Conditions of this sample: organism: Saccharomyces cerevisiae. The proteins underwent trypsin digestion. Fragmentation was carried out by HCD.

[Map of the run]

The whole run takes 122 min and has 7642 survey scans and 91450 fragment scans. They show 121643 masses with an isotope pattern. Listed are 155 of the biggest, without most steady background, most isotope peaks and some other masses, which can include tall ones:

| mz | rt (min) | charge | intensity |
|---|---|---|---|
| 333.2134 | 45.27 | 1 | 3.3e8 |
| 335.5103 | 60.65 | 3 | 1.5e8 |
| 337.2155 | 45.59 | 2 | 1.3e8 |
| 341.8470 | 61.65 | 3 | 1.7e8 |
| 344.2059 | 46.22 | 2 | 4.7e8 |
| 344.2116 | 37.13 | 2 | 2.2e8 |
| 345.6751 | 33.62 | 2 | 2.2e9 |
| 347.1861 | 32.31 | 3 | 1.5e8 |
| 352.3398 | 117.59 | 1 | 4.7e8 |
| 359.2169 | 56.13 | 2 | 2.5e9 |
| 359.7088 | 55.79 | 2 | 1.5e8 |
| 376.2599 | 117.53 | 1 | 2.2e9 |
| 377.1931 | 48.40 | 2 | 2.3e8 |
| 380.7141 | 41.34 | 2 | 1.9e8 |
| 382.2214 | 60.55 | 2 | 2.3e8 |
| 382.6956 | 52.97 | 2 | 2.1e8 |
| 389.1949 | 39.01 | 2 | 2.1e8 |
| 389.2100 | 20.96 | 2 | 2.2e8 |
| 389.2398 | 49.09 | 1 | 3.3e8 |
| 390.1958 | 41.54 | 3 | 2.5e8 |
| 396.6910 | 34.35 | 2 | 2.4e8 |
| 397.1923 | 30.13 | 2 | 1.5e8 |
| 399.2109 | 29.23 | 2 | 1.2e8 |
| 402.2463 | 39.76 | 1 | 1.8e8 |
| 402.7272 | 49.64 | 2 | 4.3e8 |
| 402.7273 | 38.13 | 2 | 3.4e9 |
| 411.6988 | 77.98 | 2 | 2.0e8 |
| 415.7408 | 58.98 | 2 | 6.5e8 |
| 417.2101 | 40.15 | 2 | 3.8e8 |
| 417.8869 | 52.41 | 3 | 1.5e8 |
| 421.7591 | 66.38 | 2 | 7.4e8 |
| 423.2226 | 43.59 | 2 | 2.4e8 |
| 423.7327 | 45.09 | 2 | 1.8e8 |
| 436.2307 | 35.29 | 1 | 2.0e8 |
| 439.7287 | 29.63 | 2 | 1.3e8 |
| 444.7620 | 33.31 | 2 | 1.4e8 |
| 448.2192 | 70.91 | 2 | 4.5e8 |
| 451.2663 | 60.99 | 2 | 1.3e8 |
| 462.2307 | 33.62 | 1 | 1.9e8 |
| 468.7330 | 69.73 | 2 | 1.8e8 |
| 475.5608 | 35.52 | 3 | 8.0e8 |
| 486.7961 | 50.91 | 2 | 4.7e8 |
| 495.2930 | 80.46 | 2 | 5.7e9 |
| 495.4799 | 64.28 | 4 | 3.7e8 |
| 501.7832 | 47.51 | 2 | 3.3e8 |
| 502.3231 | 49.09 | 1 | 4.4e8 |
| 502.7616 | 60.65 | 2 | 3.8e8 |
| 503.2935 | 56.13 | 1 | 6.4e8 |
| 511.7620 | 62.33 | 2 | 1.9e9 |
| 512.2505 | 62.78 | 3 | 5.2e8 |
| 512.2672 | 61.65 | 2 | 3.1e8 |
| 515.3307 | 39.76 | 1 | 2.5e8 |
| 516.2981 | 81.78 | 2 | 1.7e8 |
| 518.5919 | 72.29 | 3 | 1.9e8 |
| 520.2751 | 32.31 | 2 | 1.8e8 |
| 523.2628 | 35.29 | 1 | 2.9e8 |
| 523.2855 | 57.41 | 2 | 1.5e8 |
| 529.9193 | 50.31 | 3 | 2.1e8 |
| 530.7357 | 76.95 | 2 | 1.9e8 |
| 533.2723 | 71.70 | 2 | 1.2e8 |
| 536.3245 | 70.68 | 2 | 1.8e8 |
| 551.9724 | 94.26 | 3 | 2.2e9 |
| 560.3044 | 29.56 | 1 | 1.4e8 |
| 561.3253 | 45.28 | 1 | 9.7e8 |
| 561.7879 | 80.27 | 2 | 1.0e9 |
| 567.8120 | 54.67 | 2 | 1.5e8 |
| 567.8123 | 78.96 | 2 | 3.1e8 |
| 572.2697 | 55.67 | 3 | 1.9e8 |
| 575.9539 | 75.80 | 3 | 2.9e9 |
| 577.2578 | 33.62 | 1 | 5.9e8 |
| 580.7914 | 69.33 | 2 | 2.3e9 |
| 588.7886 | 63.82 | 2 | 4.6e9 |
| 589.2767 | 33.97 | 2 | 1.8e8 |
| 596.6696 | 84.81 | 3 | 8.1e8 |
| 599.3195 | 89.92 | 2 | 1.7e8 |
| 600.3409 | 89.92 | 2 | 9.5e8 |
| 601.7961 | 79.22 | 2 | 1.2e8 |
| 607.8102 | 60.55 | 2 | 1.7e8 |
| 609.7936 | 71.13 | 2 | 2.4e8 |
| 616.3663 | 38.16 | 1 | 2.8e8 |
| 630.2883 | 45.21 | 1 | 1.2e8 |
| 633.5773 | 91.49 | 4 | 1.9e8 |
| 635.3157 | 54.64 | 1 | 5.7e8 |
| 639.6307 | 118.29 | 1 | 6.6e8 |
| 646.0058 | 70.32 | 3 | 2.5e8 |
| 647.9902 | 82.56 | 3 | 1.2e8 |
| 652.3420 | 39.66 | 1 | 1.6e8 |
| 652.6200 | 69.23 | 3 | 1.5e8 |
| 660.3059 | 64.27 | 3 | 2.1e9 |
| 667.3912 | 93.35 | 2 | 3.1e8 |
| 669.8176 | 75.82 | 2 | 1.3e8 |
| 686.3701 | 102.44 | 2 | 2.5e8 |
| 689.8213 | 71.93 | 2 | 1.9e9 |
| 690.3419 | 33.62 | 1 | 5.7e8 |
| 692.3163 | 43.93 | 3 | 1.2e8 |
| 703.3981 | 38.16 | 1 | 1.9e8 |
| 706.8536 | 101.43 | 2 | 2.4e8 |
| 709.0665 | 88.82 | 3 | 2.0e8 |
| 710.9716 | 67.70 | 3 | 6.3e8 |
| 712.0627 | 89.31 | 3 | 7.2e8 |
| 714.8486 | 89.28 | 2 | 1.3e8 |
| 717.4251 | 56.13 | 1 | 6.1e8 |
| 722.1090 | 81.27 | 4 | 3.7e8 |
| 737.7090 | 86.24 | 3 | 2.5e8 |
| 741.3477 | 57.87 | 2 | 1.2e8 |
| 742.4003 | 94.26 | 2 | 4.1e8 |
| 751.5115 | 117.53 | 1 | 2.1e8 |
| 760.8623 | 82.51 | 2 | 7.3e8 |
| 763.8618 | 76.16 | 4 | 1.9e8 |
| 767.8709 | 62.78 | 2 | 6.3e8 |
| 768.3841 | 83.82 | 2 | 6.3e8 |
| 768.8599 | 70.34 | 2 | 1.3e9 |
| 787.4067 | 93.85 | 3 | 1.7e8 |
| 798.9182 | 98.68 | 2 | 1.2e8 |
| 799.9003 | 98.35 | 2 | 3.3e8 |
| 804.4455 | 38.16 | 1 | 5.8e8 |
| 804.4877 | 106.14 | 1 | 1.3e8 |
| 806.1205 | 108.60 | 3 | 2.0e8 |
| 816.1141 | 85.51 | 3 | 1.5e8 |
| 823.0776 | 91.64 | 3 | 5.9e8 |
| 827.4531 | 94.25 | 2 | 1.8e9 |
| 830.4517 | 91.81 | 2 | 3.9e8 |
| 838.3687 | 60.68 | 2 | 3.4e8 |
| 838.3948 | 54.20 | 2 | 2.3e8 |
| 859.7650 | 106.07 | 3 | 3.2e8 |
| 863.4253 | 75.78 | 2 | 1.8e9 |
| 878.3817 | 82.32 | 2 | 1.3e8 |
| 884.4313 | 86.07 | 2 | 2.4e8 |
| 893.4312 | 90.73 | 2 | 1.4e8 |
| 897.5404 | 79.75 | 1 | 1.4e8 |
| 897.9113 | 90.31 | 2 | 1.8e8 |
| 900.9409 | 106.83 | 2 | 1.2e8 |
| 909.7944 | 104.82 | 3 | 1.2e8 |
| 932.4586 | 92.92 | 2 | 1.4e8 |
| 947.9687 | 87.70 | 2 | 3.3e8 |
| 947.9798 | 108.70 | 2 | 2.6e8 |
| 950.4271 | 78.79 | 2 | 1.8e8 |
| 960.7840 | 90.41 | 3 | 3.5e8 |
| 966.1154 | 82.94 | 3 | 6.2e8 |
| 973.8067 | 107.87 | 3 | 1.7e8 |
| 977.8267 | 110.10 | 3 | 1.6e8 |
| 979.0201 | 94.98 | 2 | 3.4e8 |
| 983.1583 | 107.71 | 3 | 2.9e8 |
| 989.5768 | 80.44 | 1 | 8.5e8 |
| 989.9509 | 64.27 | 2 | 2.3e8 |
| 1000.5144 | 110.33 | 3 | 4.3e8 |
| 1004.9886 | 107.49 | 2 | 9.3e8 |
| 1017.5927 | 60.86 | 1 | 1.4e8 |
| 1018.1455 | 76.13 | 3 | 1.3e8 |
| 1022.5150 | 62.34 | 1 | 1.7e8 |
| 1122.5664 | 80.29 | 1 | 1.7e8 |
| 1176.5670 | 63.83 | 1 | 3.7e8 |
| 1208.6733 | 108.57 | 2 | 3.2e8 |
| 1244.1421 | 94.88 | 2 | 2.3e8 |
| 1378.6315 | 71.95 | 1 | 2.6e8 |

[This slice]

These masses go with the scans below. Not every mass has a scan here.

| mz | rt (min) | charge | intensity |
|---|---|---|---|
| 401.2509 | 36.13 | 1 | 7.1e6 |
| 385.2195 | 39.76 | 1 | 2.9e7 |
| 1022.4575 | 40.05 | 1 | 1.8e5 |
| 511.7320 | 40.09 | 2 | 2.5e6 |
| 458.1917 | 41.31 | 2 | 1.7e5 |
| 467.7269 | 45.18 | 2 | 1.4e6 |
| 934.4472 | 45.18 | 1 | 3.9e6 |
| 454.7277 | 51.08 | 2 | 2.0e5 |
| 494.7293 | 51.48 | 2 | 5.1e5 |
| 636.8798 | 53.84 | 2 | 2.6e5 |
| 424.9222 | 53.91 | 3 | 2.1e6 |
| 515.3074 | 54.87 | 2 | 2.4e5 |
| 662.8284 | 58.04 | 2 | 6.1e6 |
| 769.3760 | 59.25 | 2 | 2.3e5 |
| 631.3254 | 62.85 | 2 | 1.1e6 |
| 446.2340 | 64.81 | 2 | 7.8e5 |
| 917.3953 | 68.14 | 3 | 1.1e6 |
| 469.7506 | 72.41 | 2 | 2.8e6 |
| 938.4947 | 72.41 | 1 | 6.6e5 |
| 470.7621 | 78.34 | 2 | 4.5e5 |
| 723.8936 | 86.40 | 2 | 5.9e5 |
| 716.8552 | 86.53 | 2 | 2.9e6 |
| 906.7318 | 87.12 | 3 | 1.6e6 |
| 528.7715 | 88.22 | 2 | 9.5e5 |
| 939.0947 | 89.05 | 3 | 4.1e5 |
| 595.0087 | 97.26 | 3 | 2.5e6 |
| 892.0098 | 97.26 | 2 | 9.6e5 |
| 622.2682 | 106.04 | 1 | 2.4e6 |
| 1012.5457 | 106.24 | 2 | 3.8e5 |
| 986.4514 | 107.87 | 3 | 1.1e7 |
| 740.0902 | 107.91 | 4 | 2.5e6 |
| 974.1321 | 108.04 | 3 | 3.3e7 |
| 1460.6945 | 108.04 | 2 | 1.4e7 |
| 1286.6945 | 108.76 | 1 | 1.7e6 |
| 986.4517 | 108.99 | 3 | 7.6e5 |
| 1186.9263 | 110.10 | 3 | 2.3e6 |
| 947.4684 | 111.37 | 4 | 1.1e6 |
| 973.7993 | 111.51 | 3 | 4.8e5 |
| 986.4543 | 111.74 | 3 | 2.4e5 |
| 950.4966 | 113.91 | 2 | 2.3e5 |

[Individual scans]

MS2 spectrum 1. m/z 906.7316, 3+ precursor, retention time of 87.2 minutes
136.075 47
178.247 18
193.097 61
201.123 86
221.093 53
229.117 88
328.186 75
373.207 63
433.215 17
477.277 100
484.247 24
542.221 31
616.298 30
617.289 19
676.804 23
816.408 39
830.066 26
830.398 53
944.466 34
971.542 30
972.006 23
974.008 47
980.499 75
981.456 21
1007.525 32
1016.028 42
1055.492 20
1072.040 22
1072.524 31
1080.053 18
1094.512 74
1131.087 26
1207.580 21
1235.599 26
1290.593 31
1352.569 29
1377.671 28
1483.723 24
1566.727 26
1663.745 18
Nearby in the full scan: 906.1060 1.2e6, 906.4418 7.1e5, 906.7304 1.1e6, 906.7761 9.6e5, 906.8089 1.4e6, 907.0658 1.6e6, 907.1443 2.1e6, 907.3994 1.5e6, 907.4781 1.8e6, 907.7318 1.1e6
Annotation: 373.207 y3; 616.298 y5; 816.408 y7; 944.466 y8; 1072.524 y9; 1235.599 y10; 221.093 b2; 1352.569 b11; 484.247 y4-H2O; 1055.492 y9-NH3; 193.097 a2; 136.075 imm Y
Peptide: GYVTDMQHYQEMYQQSINEPEK
Match confidence: fairly confident, 90%

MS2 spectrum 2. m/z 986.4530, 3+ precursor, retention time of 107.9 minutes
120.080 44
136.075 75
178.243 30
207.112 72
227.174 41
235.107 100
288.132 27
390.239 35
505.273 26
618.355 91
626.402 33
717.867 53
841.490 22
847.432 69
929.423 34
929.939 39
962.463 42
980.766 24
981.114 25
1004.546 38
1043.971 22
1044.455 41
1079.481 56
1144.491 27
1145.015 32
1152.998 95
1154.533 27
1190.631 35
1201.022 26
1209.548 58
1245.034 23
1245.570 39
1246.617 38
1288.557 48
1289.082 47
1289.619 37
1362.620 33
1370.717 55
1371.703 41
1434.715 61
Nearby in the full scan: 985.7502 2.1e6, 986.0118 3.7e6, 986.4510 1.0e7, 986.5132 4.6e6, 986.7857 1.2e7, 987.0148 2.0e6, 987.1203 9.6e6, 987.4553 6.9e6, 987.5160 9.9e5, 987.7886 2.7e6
Annotation: 505.273 y5; 618.355 y6; 847.432 y8; 962.463 y9; 1246.617 y12; 1043.971 y19 2+; 1079.481 y20 2+; 1152.998 y21 2+; 1209.548 y22 2+; 235.107 b2; 1144.491 y21-NH3 2+; 1201.022 y22-NH3 2+; 207.112 a2; 980.766 precursor-NH3 3+; 120.080 imm F; 136.075 imm Y
Peptide: YAFSALFANDNLFAQGNIDNDLSVSGR plus a potassium ion in place of a proton (+37.956 Da), site not determined
Match confidence: tentative, 40%

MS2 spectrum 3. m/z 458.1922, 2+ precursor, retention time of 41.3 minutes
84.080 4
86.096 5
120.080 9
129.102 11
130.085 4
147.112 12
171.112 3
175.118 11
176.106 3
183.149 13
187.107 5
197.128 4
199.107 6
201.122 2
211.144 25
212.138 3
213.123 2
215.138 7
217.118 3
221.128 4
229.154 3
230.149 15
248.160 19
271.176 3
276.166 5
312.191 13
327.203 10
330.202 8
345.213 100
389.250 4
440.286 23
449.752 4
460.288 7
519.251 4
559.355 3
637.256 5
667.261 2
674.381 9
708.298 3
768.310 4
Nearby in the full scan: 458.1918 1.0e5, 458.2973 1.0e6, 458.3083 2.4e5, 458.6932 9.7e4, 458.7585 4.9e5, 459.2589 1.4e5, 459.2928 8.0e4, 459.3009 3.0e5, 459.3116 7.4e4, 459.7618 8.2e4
Annotation: 147.112 y1; 667.261 y5; 768.310 y6; 129.102 y1-H2O; 130.085 y1-NH3; 230.149 y2-CH4SO; 221.128 a2; 84.080 imm K-NH3; 120.080 imm F
Peptide: FTEDEM[+15.9949]K
Match confidence: leaning, 70%

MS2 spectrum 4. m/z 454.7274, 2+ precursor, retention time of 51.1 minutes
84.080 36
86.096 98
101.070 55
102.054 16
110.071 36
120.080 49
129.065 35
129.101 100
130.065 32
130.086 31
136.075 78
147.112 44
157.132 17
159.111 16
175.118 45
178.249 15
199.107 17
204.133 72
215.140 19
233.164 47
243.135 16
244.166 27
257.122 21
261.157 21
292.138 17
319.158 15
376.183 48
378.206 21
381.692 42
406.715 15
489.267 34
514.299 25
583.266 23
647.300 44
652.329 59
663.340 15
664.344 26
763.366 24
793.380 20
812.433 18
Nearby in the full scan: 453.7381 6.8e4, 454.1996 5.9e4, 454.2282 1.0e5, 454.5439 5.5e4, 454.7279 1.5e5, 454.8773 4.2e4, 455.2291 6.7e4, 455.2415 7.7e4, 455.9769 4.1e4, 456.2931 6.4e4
Annotation: 147.112 y1; 204.133 y2; 319.158 y3; 376.183 y4; 489.267 y5; 652.329 y6; 129.065 b2; 257.122 b3; 129.101 y1-H2O; 130.086 y1-NH3; 763.366 y7-NH3; 381.692 y7-H2O 2+; 101.070 a2; 84.080 imm K-NH3; 86.096 imm L/I; 136.075 imm Y
Peptide: GAQYLGDGK
Match confidence: confident, 99%

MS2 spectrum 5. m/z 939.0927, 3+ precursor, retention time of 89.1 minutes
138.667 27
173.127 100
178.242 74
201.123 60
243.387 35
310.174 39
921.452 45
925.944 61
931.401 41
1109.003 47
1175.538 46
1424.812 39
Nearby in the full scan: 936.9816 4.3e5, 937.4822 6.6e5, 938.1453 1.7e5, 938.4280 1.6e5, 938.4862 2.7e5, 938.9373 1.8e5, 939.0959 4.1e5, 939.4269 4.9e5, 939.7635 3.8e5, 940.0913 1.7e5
Annotation: 310.174 y2; 931.401 y14 2+; 201.123 b2; 173.127 a2
Peptide: ISDSEKYEHSEC[+71.0371]LM[+15.9949]YKNDIMYK at M+2
Match confidence: doubtful, 15%
Other contenders: ISDSEKYEHSEC[+71.0371]LMYKNDIM[+15.9949]YK at M+2 - doubtful, 10%
The fragments leave the site open.

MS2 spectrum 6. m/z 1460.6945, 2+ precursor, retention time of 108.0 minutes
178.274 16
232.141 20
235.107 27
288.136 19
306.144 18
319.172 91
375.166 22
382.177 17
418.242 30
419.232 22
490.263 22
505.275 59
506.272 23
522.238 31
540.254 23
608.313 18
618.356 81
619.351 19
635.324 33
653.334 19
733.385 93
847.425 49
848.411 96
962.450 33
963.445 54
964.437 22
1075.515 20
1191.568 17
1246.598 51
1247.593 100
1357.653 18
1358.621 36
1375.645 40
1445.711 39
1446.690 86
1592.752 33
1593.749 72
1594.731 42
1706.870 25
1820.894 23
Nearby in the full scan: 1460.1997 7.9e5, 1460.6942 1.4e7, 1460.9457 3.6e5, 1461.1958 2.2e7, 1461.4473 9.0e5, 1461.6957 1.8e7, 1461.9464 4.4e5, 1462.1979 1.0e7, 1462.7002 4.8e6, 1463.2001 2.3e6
Annotation: 232.141 y2; 319.172 y3; 418.242 y4; 505.275 y5; 618.356 y6; 733.385 y7; 848.411 y8; 963.445 y9; 1247.593 y12; 1375.645 y13; 1446.690 y14; 1593.749 y15; 1820.894 y17; 235.107 b2; 382.177 b3; 540.254 b5; 653.334 b6; 1357.653 y13-H2O; 1358.621 y13-NH3; 522.238 b5-H2O; 635.324 b6-H2O; 288.136 int(AFS-H2O); 306.144 int(AFS); 419.232 int(FSAL)
Peptide: YAFSALFANDNLFAQGNIDN[+0.9840]DLSVSGR
Match confidence: fairly confident, 95%
Other contenders: YAFSALFANDNLFAQGN[+0.9840]IDNDLSVSGR - doubtful, 5%
The fragments leave the site open.

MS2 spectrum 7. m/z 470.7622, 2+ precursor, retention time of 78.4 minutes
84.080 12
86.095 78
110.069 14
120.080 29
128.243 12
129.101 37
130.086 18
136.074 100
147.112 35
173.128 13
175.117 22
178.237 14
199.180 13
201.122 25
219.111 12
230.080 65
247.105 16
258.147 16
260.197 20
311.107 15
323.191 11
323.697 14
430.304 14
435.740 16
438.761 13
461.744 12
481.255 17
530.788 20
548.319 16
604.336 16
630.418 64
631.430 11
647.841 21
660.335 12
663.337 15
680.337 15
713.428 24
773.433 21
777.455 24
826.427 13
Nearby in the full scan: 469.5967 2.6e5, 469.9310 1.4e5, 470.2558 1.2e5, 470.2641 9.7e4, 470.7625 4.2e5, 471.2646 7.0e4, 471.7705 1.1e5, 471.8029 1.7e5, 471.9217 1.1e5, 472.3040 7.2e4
Annotation: 147.112 y1; 260.197 y2; 430.304 y4; 630.418 y6; 777.455 y7; 311.107 b2; 129.101 y1-H2O; 130.086 y1-NH3; 438.761 precursor-CH4SO 2+; 258.147 int(SLG); 84.080 imm K-NH3; 86.095 imm L/I; 136.074 imm Y
Peptide: YM[+15.9949]SLGILK
Match confidence: confident, 99%

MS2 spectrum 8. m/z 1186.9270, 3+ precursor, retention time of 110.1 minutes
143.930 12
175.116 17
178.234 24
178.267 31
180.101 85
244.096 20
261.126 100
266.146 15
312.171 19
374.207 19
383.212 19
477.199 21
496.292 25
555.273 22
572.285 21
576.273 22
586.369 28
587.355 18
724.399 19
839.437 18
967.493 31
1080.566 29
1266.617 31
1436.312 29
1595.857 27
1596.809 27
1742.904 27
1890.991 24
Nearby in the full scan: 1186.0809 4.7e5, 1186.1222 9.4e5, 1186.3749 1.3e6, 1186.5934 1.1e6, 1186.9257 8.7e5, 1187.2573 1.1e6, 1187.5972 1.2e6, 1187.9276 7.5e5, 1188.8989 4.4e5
Annotation: 175.116 y1; 312.171 y2; 383.212 y3; 496.292 y4; 724.399 y6; 839.437 y7; 967.493 y8; 1080.566 y9; 1742.904 y15; 261.126 b2; 374.207 b3; 572.285 b5-H2O; 477.199 int(M[+15.9949]ISE); 555.273 int(PSVAAE)
Peptide: IM[+15.9949]ISEVPSVAAEYVYFFNNTSVIQDEVLAHR at M+1
Match confidence: fairly confident, 90%

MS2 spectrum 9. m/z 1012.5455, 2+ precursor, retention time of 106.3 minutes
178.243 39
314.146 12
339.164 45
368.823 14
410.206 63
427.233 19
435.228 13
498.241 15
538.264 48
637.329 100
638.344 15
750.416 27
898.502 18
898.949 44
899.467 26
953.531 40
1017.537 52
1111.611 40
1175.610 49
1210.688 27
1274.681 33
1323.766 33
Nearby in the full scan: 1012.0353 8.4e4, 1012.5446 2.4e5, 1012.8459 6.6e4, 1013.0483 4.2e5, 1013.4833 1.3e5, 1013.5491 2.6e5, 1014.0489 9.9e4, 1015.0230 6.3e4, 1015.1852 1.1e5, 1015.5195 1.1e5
Annotation: 1017.537 y9; 1175.610 y11; 1274.681 y12; 339.164 b3; 410.206 b4; 538.264 b5; 637.329 b6; 750.416 b7; 1111.611 y11-CH4SO; 1210.688 y12-CH4SO; 1323.766 y13-CH4SO; 314.146 int(NAQ); 427.233 int(INAQ)
Peptide: [-17.0265]-QINAQVIVGTPGTVLDLM[+15.9949]R
Match confidence: fairly confident, 90%

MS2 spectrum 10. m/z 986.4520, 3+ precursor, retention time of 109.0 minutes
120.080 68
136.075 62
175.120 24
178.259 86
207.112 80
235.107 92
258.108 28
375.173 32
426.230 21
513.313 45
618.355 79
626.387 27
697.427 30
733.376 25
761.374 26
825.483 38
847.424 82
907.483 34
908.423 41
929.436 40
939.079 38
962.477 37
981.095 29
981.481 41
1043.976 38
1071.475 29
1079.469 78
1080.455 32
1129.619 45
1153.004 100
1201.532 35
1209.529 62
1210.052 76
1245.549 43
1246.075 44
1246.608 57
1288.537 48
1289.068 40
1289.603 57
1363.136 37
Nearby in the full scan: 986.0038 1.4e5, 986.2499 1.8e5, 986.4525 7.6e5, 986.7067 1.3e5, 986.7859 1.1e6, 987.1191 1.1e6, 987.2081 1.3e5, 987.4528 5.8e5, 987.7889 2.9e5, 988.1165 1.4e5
Annotation: 175.120 y1; 618.355 y6; 733.376 y7; 847.424 y8; 1246.608 y12; 1043.976 y19 2+; 1079.469 y20 2+; 1153.004 y21 2+; 235.107 b2; 207.112 a2; 120.080 imm F; 136.075 imm Y
Peptide: YAFSALFANDNLFAQGNIDNDLSVSGR, carrying a calcium ion in place of two protons (+37.947 Da) at an undetermined site
Match confidence: tentative, 40%

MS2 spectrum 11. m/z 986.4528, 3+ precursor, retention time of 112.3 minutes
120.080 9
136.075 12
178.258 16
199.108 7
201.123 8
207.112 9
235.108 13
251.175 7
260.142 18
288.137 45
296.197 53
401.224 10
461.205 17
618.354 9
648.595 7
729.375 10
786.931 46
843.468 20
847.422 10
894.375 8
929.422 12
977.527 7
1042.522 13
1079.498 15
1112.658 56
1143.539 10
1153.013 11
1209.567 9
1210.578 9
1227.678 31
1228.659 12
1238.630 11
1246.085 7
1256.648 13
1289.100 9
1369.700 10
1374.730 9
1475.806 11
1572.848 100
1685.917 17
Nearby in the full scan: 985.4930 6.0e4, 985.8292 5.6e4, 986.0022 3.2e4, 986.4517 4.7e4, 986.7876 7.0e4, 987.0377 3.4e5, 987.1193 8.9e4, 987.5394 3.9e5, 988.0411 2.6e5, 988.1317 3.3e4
Annotation: 618.354 y6; 847.422 y8; 929.422 y17 2+; 1079.498 y20 2+; 1153.013 y21 2+; 1209.567 y22 2+; 235.108 b2; 207.112 a2; 120.080 imm F; 136.075 imm Y
Peptide: YAFSALFANDNLFAQGNIDNDLSVSGR + a potassium ion in place of a proton (+37.956 Da) (site open)
Match confidence: tentative, 40%

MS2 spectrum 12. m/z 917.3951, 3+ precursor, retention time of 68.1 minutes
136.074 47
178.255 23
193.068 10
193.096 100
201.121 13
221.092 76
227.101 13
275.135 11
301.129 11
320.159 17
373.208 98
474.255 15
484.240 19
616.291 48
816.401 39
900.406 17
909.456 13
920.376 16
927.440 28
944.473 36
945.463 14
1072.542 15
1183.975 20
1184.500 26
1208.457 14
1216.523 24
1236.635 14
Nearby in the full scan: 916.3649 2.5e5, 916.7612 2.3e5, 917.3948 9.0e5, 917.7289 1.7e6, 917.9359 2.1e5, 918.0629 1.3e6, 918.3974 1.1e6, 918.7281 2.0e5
Against scan 1, the neutral mass is about 31.99 Da heavier. Recurring here: that scan's b2, y3, y5, y7, y8 and y9.
Annotation: 373.208 y3; 616.291 y5; 816.401 y7; 944.473 y8; 1072.542 y9; 221.092 b2; 320.159 b3; 484.240 y4-H2O; 927.440 y8-NH3; 193.096 a2; 201.121 int(VT); 227.101 int(EP); 301.129 int(HY); 136.074 imm Y
Peptide: GYVTDM[+15.9949]QHYQEM[+15.9949]YQQSINEPEK
Match confidence: fairly confident, 90%

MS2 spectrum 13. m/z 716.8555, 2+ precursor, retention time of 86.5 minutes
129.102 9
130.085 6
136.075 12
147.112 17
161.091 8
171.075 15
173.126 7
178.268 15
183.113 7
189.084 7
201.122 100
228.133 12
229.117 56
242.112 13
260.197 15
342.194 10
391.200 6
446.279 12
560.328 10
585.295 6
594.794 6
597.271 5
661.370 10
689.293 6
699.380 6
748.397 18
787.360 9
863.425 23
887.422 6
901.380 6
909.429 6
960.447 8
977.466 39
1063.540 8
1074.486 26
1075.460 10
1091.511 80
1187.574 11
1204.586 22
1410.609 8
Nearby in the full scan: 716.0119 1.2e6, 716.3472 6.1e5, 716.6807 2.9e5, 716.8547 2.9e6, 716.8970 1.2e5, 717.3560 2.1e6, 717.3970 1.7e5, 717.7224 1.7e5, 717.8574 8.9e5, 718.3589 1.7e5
Annotation: 147.112 y1; 260.197 y2; 446.279 y3; 560.328 y4; 661.370 y5; 748.397 y6; 863.425 y7; 977.466 y8; 1091.511 y9; 1204.586 y10; 229.117 b2; 129.102 y1-H2O; 130.085 y1-NH3; 960.447 y8-NH3; 1074.486 y9-NH3; 1187.574 y10-NH3; 201.122 a2; 228.133 int(IN)
Peptide: DIINNDSTNWIK
Match confidence: confident, 99%

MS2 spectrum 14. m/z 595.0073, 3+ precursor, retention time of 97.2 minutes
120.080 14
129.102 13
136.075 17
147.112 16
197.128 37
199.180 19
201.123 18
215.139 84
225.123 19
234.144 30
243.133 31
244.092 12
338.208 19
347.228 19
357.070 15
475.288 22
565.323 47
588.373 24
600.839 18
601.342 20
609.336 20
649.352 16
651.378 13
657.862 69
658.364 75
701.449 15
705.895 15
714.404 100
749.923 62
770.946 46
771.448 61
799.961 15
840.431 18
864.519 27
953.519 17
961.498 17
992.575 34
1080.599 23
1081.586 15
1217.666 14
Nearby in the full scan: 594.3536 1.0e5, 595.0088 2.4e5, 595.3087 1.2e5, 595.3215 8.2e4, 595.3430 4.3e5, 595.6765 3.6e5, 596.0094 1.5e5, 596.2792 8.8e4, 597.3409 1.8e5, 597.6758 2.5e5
Annotation: 147.112 y1; 234.144 y2; 347.228 y3; 475.288 y4; 588.373 y5; 701.449 y6; 864.519 y7; 992.575 y8; 565.323 y9 2+; 600.839 y10 2+; 657.862 y11 2+; 714.404 y12 2+; 770.946 y13 2+; 243.133 b2; 129.102 y1-H2O; 649.352 y11-NH3 2+; 705.895 y12-NH3 2+; 225.123 b2-H2O; 338.208 b3-H2O; 215.139 a2; 201.123 int(LS); 136.075 imm Y; 601.342 y10 2+ isotope; 658.364 y11 2+ isotope; 771.448 y13 2+ isotope
Peptide: ELLLNAHQYLIQLSK
Match confidence: confident, 99%

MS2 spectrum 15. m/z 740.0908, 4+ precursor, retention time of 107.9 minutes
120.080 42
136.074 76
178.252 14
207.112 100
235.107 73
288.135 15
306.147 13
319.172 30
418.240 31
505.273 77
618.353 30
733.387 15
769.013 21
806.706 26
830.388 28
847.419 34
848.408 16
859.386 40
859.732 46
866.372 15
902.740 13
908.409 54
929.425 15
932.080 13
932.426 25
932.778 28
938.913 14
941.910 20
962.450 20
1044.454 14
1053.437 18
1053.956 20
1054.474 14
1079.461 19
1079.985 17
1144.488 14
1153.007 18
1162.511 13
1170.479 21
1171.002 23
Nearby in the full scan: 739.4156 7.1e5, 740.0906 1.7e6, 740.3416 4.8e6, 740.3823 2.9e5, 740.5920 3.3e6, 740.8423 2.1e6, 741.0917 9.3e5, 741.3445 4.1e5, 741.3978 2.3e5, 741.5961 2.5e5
Annotation: 319.172 y3; 418.240 y4; 505.273 y5; 618.353 y6; 733.387 y7; 847.419 y8; 962.450 y9; 1079.461 y20 2+; 1153.007 y21 2+; 235.107 b2; 830.388 y8-NH3; 1144.488 y21-NH3 2+; 207.112 a2; 120.080 imm F; 136.074 imm Y
Peptide: YAFSALFANDNLFAQGNIDNDLSVSGR and a calcium ion in place of two protons (+37.947 Da), position not fixed by the fragments
Match confidence: tentative, 40%

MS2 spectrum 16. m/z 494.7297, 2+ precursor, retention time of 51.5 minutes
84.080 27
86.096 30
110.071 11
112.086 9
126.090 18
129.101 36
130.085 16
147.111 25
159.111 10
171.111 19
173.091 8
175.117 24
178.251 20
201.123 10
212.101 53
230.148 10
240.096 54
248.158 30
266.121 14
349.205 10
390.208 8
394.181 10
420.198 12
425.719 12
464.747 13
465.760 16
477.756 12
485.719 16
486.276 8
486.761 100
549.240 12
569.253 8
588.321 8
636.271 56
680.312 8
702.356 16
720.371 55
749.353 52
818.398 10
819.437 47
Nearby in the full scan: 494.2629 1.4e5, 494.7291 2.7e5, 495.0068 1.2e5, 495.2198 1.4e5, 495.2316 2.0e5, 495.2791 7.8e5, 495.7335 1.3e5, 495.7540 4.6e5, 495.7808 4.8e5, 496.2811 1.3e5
Annotation: 175.117 y1; 420.198 y3; 549.240 y4; 636.271 y5; 749.353 y6; 240.096 b2; 569.253 b5; 266.121 y4-H2O 2+; 212.101 a2; 485.719 precursor-H2O 2+; 86.096 imm L/I; 112.086 imm R-NH3
Peptide: QE[-18.0106]ISEMNR
Match confidence: fairly confident, 90%

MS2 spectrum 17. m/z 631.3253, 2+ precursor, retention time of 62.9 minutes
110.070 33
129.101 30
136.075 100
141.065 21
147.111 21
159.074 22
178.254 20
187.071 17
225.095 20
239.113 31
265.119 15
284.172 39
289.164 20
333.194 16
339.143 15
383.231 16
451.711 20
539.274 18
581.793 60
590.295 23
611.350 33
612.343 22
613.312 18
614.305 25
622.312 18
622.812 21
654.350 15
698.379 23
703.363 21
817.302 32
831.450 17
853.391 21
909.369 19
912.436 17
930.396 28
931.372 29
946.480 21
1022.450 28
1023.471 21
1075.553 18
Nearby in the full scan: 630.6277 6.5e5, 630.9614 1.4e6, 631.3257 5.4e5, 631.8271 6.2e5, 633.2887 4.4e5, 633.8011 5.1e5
Annotation: 147.111 y1; 333.194 y2; 590.295 y4; 946.480 y7; 1075.553 y8; 581.793 y9 2+; 129.101 y1-H2O; 654.350 b6-H2O; 912.436 b8-NH3; 622.312 precursor-H2O 2+; 622.812 precursor-NH3 2+
Peptide: VSEDKIEQWK
Match confidence: confident, 99%

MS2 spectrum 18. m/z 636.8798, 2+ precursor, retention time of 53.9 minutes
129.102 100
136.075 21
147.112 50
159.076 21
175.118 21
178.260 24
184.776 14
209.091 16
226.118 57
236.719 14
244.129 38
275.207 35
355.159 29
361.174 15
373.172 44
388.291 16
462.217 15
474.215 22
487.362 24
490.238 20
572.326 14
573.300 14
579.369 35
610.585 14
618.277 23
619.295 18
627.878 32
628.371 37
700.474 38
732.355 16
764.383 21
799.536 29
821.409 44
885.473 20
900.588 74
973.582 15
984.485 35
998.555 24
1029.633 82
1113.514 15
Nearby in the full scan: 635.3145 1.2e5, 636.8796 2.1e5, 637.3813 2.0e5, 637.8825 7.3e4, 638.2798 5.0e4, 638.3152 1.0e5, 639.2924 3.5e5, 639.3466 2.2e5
Annotation: 147.112 y1; 275.207 y2; 388.291 y3; 487.362 y4; 700.474 y6; 799.536 y7; 900.588 y8; 1029.633 y9; 579.369 y10 2+; 244.129 b2; 373.172 b3; 474.215 b4; 885.473 b8; 998.555 b9; 129.102 y1-H2O; 226.118 b2-H2O; 355.159 b3-H2O; 627.878 precursor-H2O 2+; 628.371 precursor-NH3 2+
Peptide: DKETVNVVLKK
Match confidence: confident, 99%

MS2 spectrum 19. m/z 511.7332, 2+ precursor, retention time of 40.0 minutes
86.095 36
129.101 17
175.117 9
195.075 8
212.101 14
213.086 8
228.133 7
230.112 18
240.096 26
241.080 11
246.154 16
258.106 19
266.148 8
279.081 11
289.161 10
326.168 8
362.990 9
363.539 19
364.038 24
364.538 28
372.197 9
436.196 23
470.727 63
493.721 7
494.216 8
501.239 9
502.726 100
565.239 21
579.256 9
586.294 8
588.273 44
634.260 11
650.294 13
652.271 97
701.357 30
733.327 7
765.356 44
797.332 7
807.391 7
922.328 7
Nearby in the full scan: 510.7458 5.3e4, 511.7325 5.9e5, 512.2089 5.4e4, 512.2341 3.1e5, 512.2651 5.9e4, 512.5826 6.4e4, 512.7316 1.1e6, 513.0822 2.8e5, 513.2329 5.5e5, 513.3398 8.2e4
Annotation: 175.117 y1; 289.161 y2; 436.196 y3; 565.239 y4; 652.271 y5; 765.356 y6; 258.106 b2; 372.197 y3-CH4SO; 501.239 y4-CH4SO; 588.273 y5-CH4SO; 634.260 y5-H2O; 701.357 y6-CH4SO; 240.096 b2-H2O; 241.080 b2-NH3; 230.112 a2; 502.726 precursor-H2O 2+; 86.095 imm L/I
Peptide: QEISEM[+15.9949]NR
Match confidence: confident, 99%

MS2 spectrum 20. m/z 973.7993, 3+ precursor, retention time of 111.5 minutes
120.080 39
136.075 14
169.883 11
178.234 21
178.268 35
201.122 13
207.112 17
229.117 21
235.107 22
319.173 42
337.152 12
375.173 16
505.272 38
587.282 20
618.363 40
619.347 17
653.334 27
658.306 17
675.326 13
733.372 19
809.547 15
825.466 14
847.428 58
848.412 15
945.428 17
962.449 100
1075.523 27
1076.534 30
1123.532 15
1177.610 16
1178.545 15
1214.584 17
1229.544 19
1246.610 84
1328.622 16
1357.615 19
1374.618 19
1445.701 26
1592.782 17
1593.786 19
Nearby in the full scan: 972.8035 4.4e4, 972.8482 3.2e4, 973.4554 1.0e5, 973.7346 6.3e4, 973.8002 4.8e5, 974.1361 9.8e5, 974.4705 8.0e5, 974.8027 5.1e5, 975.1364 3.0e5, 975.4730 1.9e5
Compared with scan 6, the neutral mass is about 1.00 Da lighter. Shared peaks include scan 6's b2, b6, y3, y5, y6 and y7. Shifted by that mass: that scan's y8 to 847.428, y9 to 962.449, y12 to 1246.610, y14 to 1445.701, y15 to 1592.782.
Annotation: 319.173 y3; 505.272 y5; 618.363 y6; 733.372 y7; 847.428 y8; 962.449 y9; 1075.523 y10; 1246.610 y12; 1445.701 y14; 1592.782 y15; 235.107 b2; 653.334 b6; 945.428 y9-NH3; 1357.615 y13-NH3; 207.112 a2; 201.122 int(LS); 229.117 int(ID); 120.080 imm F; 136.075 imm Y; 1076.534 y10 isotope; 1593.786 y15 isotope
Peptide: YAFSALFANDNLFAQGNIDNDLSVSGR
Match confidence: fairly confident, 90%

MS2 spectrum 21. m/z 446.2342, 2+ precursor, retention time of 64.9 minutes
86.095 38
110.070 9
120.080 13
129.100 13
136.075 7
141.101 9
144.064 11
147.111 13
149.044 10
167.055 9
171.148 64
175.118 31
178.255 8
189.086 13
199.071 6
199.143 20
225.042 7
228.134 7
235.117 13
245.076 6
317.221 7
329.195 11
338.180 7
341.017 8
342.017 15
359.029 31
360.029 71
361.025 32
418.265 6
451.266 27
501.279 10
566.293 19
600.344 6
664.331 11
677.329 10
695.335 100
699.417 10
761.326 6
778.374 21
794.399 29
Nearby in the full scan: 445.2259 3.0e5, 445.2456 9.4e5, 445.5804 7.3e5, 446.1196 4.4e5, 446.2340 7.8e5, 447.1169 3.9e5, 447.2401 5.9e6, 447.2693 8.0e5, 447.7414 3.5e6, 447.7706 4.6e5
Annotation: 147.111 y1; 317.221 y3; 418.265 y4; 664.331 y6; 778.374 y7; 228.134 b2; 129.100 y1-H2O; 86.095 imm L/I
Peptide: INMDTGLK
Match confidence: fairly confident, 90%

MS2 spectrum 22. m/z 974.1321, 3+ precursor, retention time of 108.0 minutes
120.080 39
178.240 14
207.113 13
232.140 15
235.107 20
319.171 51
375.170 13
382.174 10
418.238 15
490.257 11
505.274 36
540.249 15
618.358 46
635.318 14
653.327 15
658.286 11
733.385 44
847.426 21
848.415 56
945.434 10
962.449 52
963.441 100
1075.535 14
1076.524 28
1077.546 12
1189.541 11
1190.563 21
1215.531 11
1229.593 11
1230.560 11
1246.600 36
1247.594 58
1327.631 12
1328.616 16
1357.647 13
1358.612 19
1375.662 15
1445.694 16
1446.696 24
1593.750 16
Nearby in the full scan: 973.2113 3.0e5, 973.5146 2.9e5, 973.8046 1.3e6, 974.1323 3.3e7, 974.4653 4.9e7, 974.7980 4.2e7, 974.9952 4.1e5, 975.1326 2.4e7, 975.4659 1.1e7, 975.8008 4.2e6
Same neutral mass as scan 6, in a different charge state and at about the same time. Shared peaks include scan 6's y6, y7, y8, y9, y12, y13, y14 and y15.
Annotation: 232.140 y2; 319.171 y3; 418.238 y4; 505.274 y5; 618.358 y6; 733.385 y7; 848.415 y8; 963.441 y9; 1076.524 y10; 1190.563 y11; 1247.594 y12; 1375.662 y13; 1446.696 y14; 1593.750 y15; 235.107 b2; 382.174 b3; 540.249 b5; 653.327 b6; 1327.631 b12; 945.434 y9-H2O; 1229.593 y12-H2O; 1230.560 y12-NH3; 1357.647 y13-H2O; 1358.612 y13-NH3; 635.318 b6-H2O; 207.113 a2; 120.080 imm F
Peptide: YAFSALFANDNLFAQGNIDN[+0.9840]DLSVSGR
Match confidence: leaning, 80%
Other contenders: YAFSALFANDNLFAQGN[+0.9840]IDNDLSVSGR - doubtful, 15%
The fragments leave the site open.

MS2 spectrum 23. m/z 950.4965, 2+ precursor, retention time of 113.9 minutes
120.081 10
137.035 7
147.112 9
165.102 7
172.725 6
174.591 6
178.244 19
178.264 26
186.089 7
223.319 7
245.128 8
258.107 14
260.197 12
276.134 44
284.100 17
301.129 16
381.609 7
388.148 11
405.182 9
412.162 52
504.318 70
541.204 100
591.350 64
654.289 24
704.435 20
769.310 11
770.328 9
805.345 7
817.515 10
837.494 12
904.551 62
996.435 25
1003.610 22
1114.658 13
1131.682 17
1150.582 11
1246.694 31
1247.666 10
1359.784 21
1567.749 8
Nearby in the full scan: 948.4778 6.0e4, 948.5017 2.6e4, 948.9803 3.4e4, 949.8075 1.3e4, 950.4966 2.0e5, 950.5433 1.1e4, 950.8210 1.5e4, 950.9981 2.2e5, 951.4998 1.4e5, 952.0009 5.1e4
Annotation: nothing assigned
Peptide: not identified

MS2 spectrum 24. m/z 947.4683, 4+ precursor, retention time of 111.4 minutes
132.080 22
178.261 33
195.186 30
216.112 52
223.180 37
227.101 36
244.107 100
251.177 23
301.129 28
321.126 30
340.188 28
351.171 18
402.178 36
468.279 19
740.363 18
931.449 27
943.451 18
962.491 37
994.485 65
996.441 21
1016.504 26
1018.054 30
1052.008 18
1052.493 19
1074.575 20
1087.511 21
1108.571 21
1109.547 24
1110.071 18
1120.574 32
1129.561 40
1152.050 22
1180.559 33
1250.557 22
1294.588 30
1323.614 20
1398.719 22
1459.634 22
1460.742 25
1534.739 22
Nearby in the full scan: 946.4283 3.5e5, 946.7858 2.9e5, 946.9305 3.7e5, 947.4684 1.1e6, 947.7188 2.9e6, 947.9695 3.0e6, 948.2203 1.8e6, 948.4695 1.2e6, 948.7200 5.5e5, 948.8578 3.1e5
Annotation: 351.171 y3; 740.363 y6; 1087.511 y9; 1250.557 y10; 994.485 y17 2+; 1052.008 y18 2+; 1152.050 y20 2+; 244.107 b2; 301.129 b3; 402.178 b4; 1129.561 b10; 1016.504 b27 3+; 216.112 a2; 340.188 int(PEI); 468.279 int(PEIK)
Peptide: GWGTPEIKPYQNLSLDPSAVVFHYAFELFEGM[+15.9949]K
Match confidence: fairly confident, 90%

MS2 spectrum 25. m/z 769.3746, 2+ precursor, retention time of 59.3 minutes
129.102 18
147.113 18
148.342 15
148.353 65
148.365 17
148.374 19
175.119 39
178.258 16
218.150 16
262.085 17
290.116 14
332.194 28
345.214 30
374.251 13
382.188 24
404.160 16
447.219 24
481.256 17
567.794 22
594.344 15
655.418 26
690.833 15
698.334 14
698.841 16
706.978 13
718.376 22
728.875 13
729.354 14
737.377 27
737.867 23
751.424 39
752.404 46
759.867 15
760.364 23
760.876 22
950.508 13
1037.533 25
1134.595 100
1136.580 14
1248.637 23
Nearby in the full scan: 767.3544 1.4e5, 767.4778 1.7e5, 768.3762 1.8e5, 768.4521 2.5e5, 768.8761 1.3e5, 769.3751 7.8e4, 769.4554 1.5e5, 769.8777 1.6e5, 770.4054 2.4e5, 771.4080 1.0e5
Annotation: 175.119 y1; 374.251 y3; 950.508 y8; 1037.533 y9; 1134.595 y10; 567.794 y10 2+; 1248.637 y11; 698.334 y12 2+; 290.116 b3; 404.160 b4; 718.376 y6-NH3; 737.377 precursor-CH4SO 2+; 760.364 precursor-H2O 2+; 760.876 precursor-NH3 2+; 698.841 y12 2+ isotope
Peptide: AAM[+15.9949]NPSNTVFDAKR
Match confidence: confident, 99%

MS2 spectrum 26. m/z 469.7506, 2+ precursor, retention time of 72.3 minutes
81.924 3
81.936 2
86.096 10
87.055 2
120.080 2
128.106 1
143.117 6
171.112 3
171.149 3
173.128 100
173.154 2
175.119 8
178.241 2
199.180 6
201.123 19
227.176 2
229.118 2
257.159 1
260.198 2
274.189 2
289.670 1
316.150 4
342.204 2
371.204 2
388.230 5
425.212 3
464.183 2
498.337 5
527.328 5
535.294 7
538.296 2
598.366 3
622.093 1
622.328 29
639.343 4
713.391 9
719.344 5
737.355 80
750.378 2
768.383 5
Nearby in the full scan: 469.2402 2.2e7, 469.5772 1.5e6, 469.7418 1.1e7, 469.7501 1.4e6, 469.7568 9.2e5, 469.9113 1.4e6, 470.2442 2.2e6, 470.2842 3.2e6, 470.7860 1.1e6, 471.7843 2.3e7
Annotation: 175.119 y1; 425.212 y3; 538.296 y4; 639.343 y5; 768.383 y6; 171.112 b2; 750.378 y6-H2O; 143.117 a2; 86.096 imm L/I
Peptide: GLETLYSR
Match confidence: fairly confident, 85%

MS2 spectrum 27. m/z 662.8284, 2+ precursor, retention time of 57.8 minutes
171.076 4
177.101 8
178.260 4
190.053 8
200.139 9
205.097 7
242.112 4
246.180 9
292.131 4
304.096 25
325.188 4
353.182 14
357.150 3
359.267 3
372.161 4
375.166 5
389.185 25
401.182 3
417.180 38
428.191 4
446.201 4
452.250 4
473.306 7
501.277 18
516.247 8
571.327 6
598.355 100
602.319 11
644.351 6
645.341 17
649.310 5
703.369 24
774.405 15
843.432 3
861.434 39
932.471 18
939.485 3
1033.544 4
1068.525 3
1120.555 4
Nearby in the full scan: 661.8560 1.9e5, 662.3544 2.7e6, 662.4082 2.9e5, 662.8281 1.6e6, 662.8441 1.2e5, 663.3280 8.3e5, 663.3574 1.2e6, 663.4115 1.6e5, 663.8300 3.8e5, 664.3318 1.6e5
Annotation: 501.277 y5; 602.319 y6; 703.369 y7; 774.405 y8; 861.434 y9; 932.471 y10; 1033.544 y11; 1120.555 y12; 205.097 b2; 292.131 b3; 843.432 y9-H2O; 375.166 b4-H2O; 446.201 b5-H2O; 177.101 a2
Peptide: GFSTASATTPTAGR
Match confidence: confident, 99%

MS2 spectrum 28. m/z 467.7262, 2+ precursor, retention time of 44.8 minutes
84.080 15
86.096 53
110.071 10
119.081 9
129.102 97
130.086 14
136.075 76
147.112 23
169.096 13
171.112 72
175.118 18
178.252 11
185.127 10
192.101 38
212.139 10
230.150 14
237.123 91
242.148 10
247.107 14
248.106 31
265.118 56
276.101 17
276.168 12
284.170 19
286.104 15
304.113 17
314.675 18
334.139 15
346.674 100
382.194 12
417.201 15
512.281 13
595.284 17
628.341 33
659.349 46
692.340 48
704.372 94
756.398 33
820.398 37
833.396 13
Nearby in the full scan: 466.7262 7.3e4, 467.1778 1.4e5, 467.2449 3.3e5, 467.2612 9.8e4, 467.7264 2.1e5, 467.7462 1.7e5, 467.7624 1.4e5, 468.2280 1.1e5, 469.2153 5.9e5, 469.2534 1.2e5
Annotation: 147.112 y1; 284.170 y2; 512.281 y4; 659.349 y5; 833.396 y6; 417.201 y6 2+; 276.101 b2; 129.102 y1-H2O; 130.086 y1-NH3; 248.106 a2; 84.080 imm K-NH3; 110.071 imm H
Peptide: TC[+71.0371]FVEHK
Match confidence: fairly confident, 90%

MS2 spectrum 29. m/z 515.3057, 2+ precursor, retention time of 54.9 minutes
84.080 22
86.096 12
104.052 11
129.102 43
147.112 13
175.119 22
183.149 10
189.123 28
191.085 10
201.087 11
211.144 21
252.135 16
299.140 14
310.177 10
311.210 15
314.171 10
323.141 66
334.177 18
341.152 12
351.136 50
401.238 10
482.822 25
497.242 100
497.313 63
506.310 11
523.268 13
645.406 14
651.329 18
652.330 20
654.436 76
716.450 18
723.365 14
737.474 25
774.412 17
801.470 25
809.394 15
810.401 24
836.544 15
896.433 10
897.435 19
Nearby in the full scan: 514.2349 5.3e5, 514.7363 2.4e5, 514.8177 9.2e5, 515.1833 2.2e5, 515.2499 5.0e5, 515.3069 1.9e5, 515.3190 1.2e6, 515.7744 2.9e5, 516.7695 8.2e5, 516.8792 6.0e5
Annotation: 175.119 y1; 645.406 y6; 716.450 y7; 201.087 b2; 314.171 b3; 84.080 imm K-NH3; 86.096 imm L/I
Peptide: AELAAASLKR
Match confidence: fairly confident, 90%

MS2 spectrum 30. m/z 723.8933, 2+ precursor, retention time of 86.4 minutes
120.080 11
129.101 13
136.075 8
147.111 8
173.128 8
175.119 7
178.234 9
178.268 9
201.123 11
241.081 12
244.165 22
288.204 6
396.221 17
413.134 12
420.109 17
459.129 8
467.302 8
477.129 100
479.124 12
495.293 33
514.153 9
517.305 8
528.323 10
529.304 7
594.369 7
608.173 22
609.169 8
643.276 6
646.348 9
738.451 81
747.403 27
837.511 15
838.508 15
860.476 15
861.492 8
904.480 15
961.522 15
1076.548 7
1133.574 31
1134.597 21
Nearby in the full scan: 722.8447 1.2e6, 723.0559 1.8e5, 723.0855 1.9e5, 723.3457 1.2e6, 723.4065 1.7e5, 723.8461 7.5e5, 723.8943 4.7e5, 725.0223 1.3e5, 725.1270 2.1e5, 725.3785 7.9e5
Annotation: 175.119 y1; 288.204 y2; 517.305 y4; 646.348 y5; 747.403 y6; 860.476 y7; 961.522 y8; 1076.548 y9; 1133.574 y10; 201.123 b2; 173.128 a2
Peptide: LSIGDTLTETQIR
Match confidence: confident, 99%

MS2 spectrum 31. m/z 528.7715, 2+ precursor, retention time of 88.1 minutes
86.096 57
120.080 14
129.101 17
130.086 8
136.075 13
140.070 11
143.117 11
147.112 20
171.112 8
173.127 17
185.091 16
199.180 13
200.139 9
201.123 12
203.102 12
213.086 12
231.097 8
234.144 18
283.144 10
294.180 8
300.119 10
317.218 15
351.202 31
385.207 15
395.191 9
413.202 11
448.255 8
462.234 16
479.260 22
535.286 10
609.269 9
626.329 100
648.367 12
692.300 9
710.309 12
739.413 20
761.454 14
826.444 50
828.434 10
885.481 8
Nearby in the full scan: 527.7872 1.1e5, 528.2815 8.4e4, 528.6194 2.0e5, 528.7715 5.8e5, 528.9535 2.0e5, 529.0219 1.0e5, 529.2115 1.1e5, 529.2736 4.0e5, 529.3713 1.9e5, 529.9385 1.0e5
Annotation: 147.112 y1; 294.180 y2; 351.202 y3; 479.260 y4; 626.329 y5; 739.413 y6; 826.444 y7; 231.097 b2; 129.101 y1-H2O; 130.086 y1-NH3; 462.234 y4-NH3; 213.086 b2-H2O; 300.119 b3-H2O; 413.202 b4-H2O; 203.102 a2; 173.127 int(SL-CO); 201.123 int(SL); 86.096 imm L/I; 120.080 imm F
Peptide: ETSLFQGFK
Match confidence: confident, 99%

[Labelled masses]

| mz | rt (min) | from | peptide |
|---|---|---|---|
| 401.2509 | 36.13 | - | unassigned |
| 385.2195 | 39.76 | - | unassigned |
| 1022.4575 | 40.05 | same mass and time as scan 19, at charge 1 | QEISEM[+15.9949]NR |
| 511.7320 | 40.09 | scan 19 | QEISEM[+15.9949]NR |
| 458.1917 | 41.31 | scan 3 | FTEDEM[+15.9949]K (uncertain) |
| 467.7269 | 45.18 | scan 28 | TC[+71.0371]FVEHK |
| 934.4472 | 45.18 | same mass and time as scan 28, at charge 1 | TC[+71.0371]FVEHK |
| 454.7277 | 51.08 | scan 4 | GAQYLGDGK |
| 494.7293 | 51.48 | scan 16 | QE[-18.0106]ISEMNR |
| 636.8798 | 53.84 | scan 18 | DKETVNVVLKK |
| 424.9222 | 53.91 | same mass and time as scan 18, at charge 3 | DKETVNVVLKK |
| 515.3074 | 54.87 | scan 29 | AELAAASLKR |
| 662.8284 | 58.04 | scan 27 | GFSTASATTPTAGR |
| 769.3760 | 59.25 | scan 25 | AAM[+15.9949]NPSNTVFDAKR |
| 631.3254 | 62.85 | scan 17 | VSEDKIEQWK |
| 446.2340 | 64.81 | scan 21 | INMDTGLK |
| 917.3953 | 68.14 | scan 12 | GYVTDM[+15.9949]QHYQEM[+15.9949]YQQSINEPEK |
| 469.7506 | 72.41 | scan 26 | GLETLYSR |
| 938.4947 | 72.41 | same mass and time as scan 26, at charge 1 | GLETLYSR |
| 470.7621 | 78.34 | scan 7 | YM[+15.9949]SLGILK |
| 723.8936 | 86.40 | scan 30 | LSIGDTLTETQIR |
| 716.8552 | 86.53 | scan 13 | DIINNDSTNWIK |
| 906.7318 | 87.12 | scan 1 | GYVTDMQHYQEMYQQSINEPEK |
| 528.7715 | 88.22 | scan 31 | ETSLFQGFK |
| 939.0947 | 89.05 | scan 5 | ISDSEKYEHSEC[+71.0371]LM[+15.9949]YKNDIMYK at M+2 (only a guess) |
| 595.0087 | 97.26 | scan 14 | ELLLNAHQYLIQLSK |
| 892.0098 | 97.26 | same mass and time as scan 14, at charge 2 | ELLLNAHQYLIQLSK |
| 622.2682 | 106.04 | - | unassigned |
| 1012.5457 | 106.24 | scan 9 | [-17.0265]-QINAQVIVGTPGTVLDLM[+15.9949]R |
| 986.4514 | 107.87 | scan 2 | YAFSALFANDNLFAQGNIDNDLSVSGR with a potassium ion in place of a proton (+37.956 Da); the site is not settled (only a guess) |
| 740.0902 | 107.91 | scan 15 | YAFSALFANDNLFAQGNIDNDLSVSGR, carrying a calcium ion in place of two protons (+37.947 Da) at an undetermined site (only a guess) |
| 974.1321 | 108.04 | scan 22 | YAFSALFANDNLFAQGNIDN[+0.9840]DLSVSGR (site uncertain) |
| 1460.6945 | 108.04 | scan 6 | YAFSALFANDNLFAQGNIDN[+0.9840]DLSVSGR (site uncertain) |
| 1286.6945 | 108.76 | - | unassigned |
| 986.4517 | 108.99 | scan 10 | YAFSALFANDNLFAQGNIDNDLSVSGR with a calcium ion in place of two protons (+37.947 Da); the site is not settled (only a guess) |
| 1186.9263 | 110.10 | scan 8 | IM[+15.9949]ISEVPSVAAEYVYFFNNTSVIQDEVLAHR at M+1 |
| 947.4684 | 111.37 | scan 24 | GWGTPEIKPYQNLSLDPSAVVFHYAFELFEGM[+15.9949]K |
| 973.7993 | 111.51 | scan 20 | YAFSALFANDNLFAQGNIDNDLSVSGR |
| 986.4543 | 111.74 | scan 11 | YAFSALFANDNLFAQGNIDNDLSVSGR + a potassium ion in place of a proton (+37.956 Da) (site open) (only a guess) |
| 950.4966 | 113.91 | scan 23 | unassigned |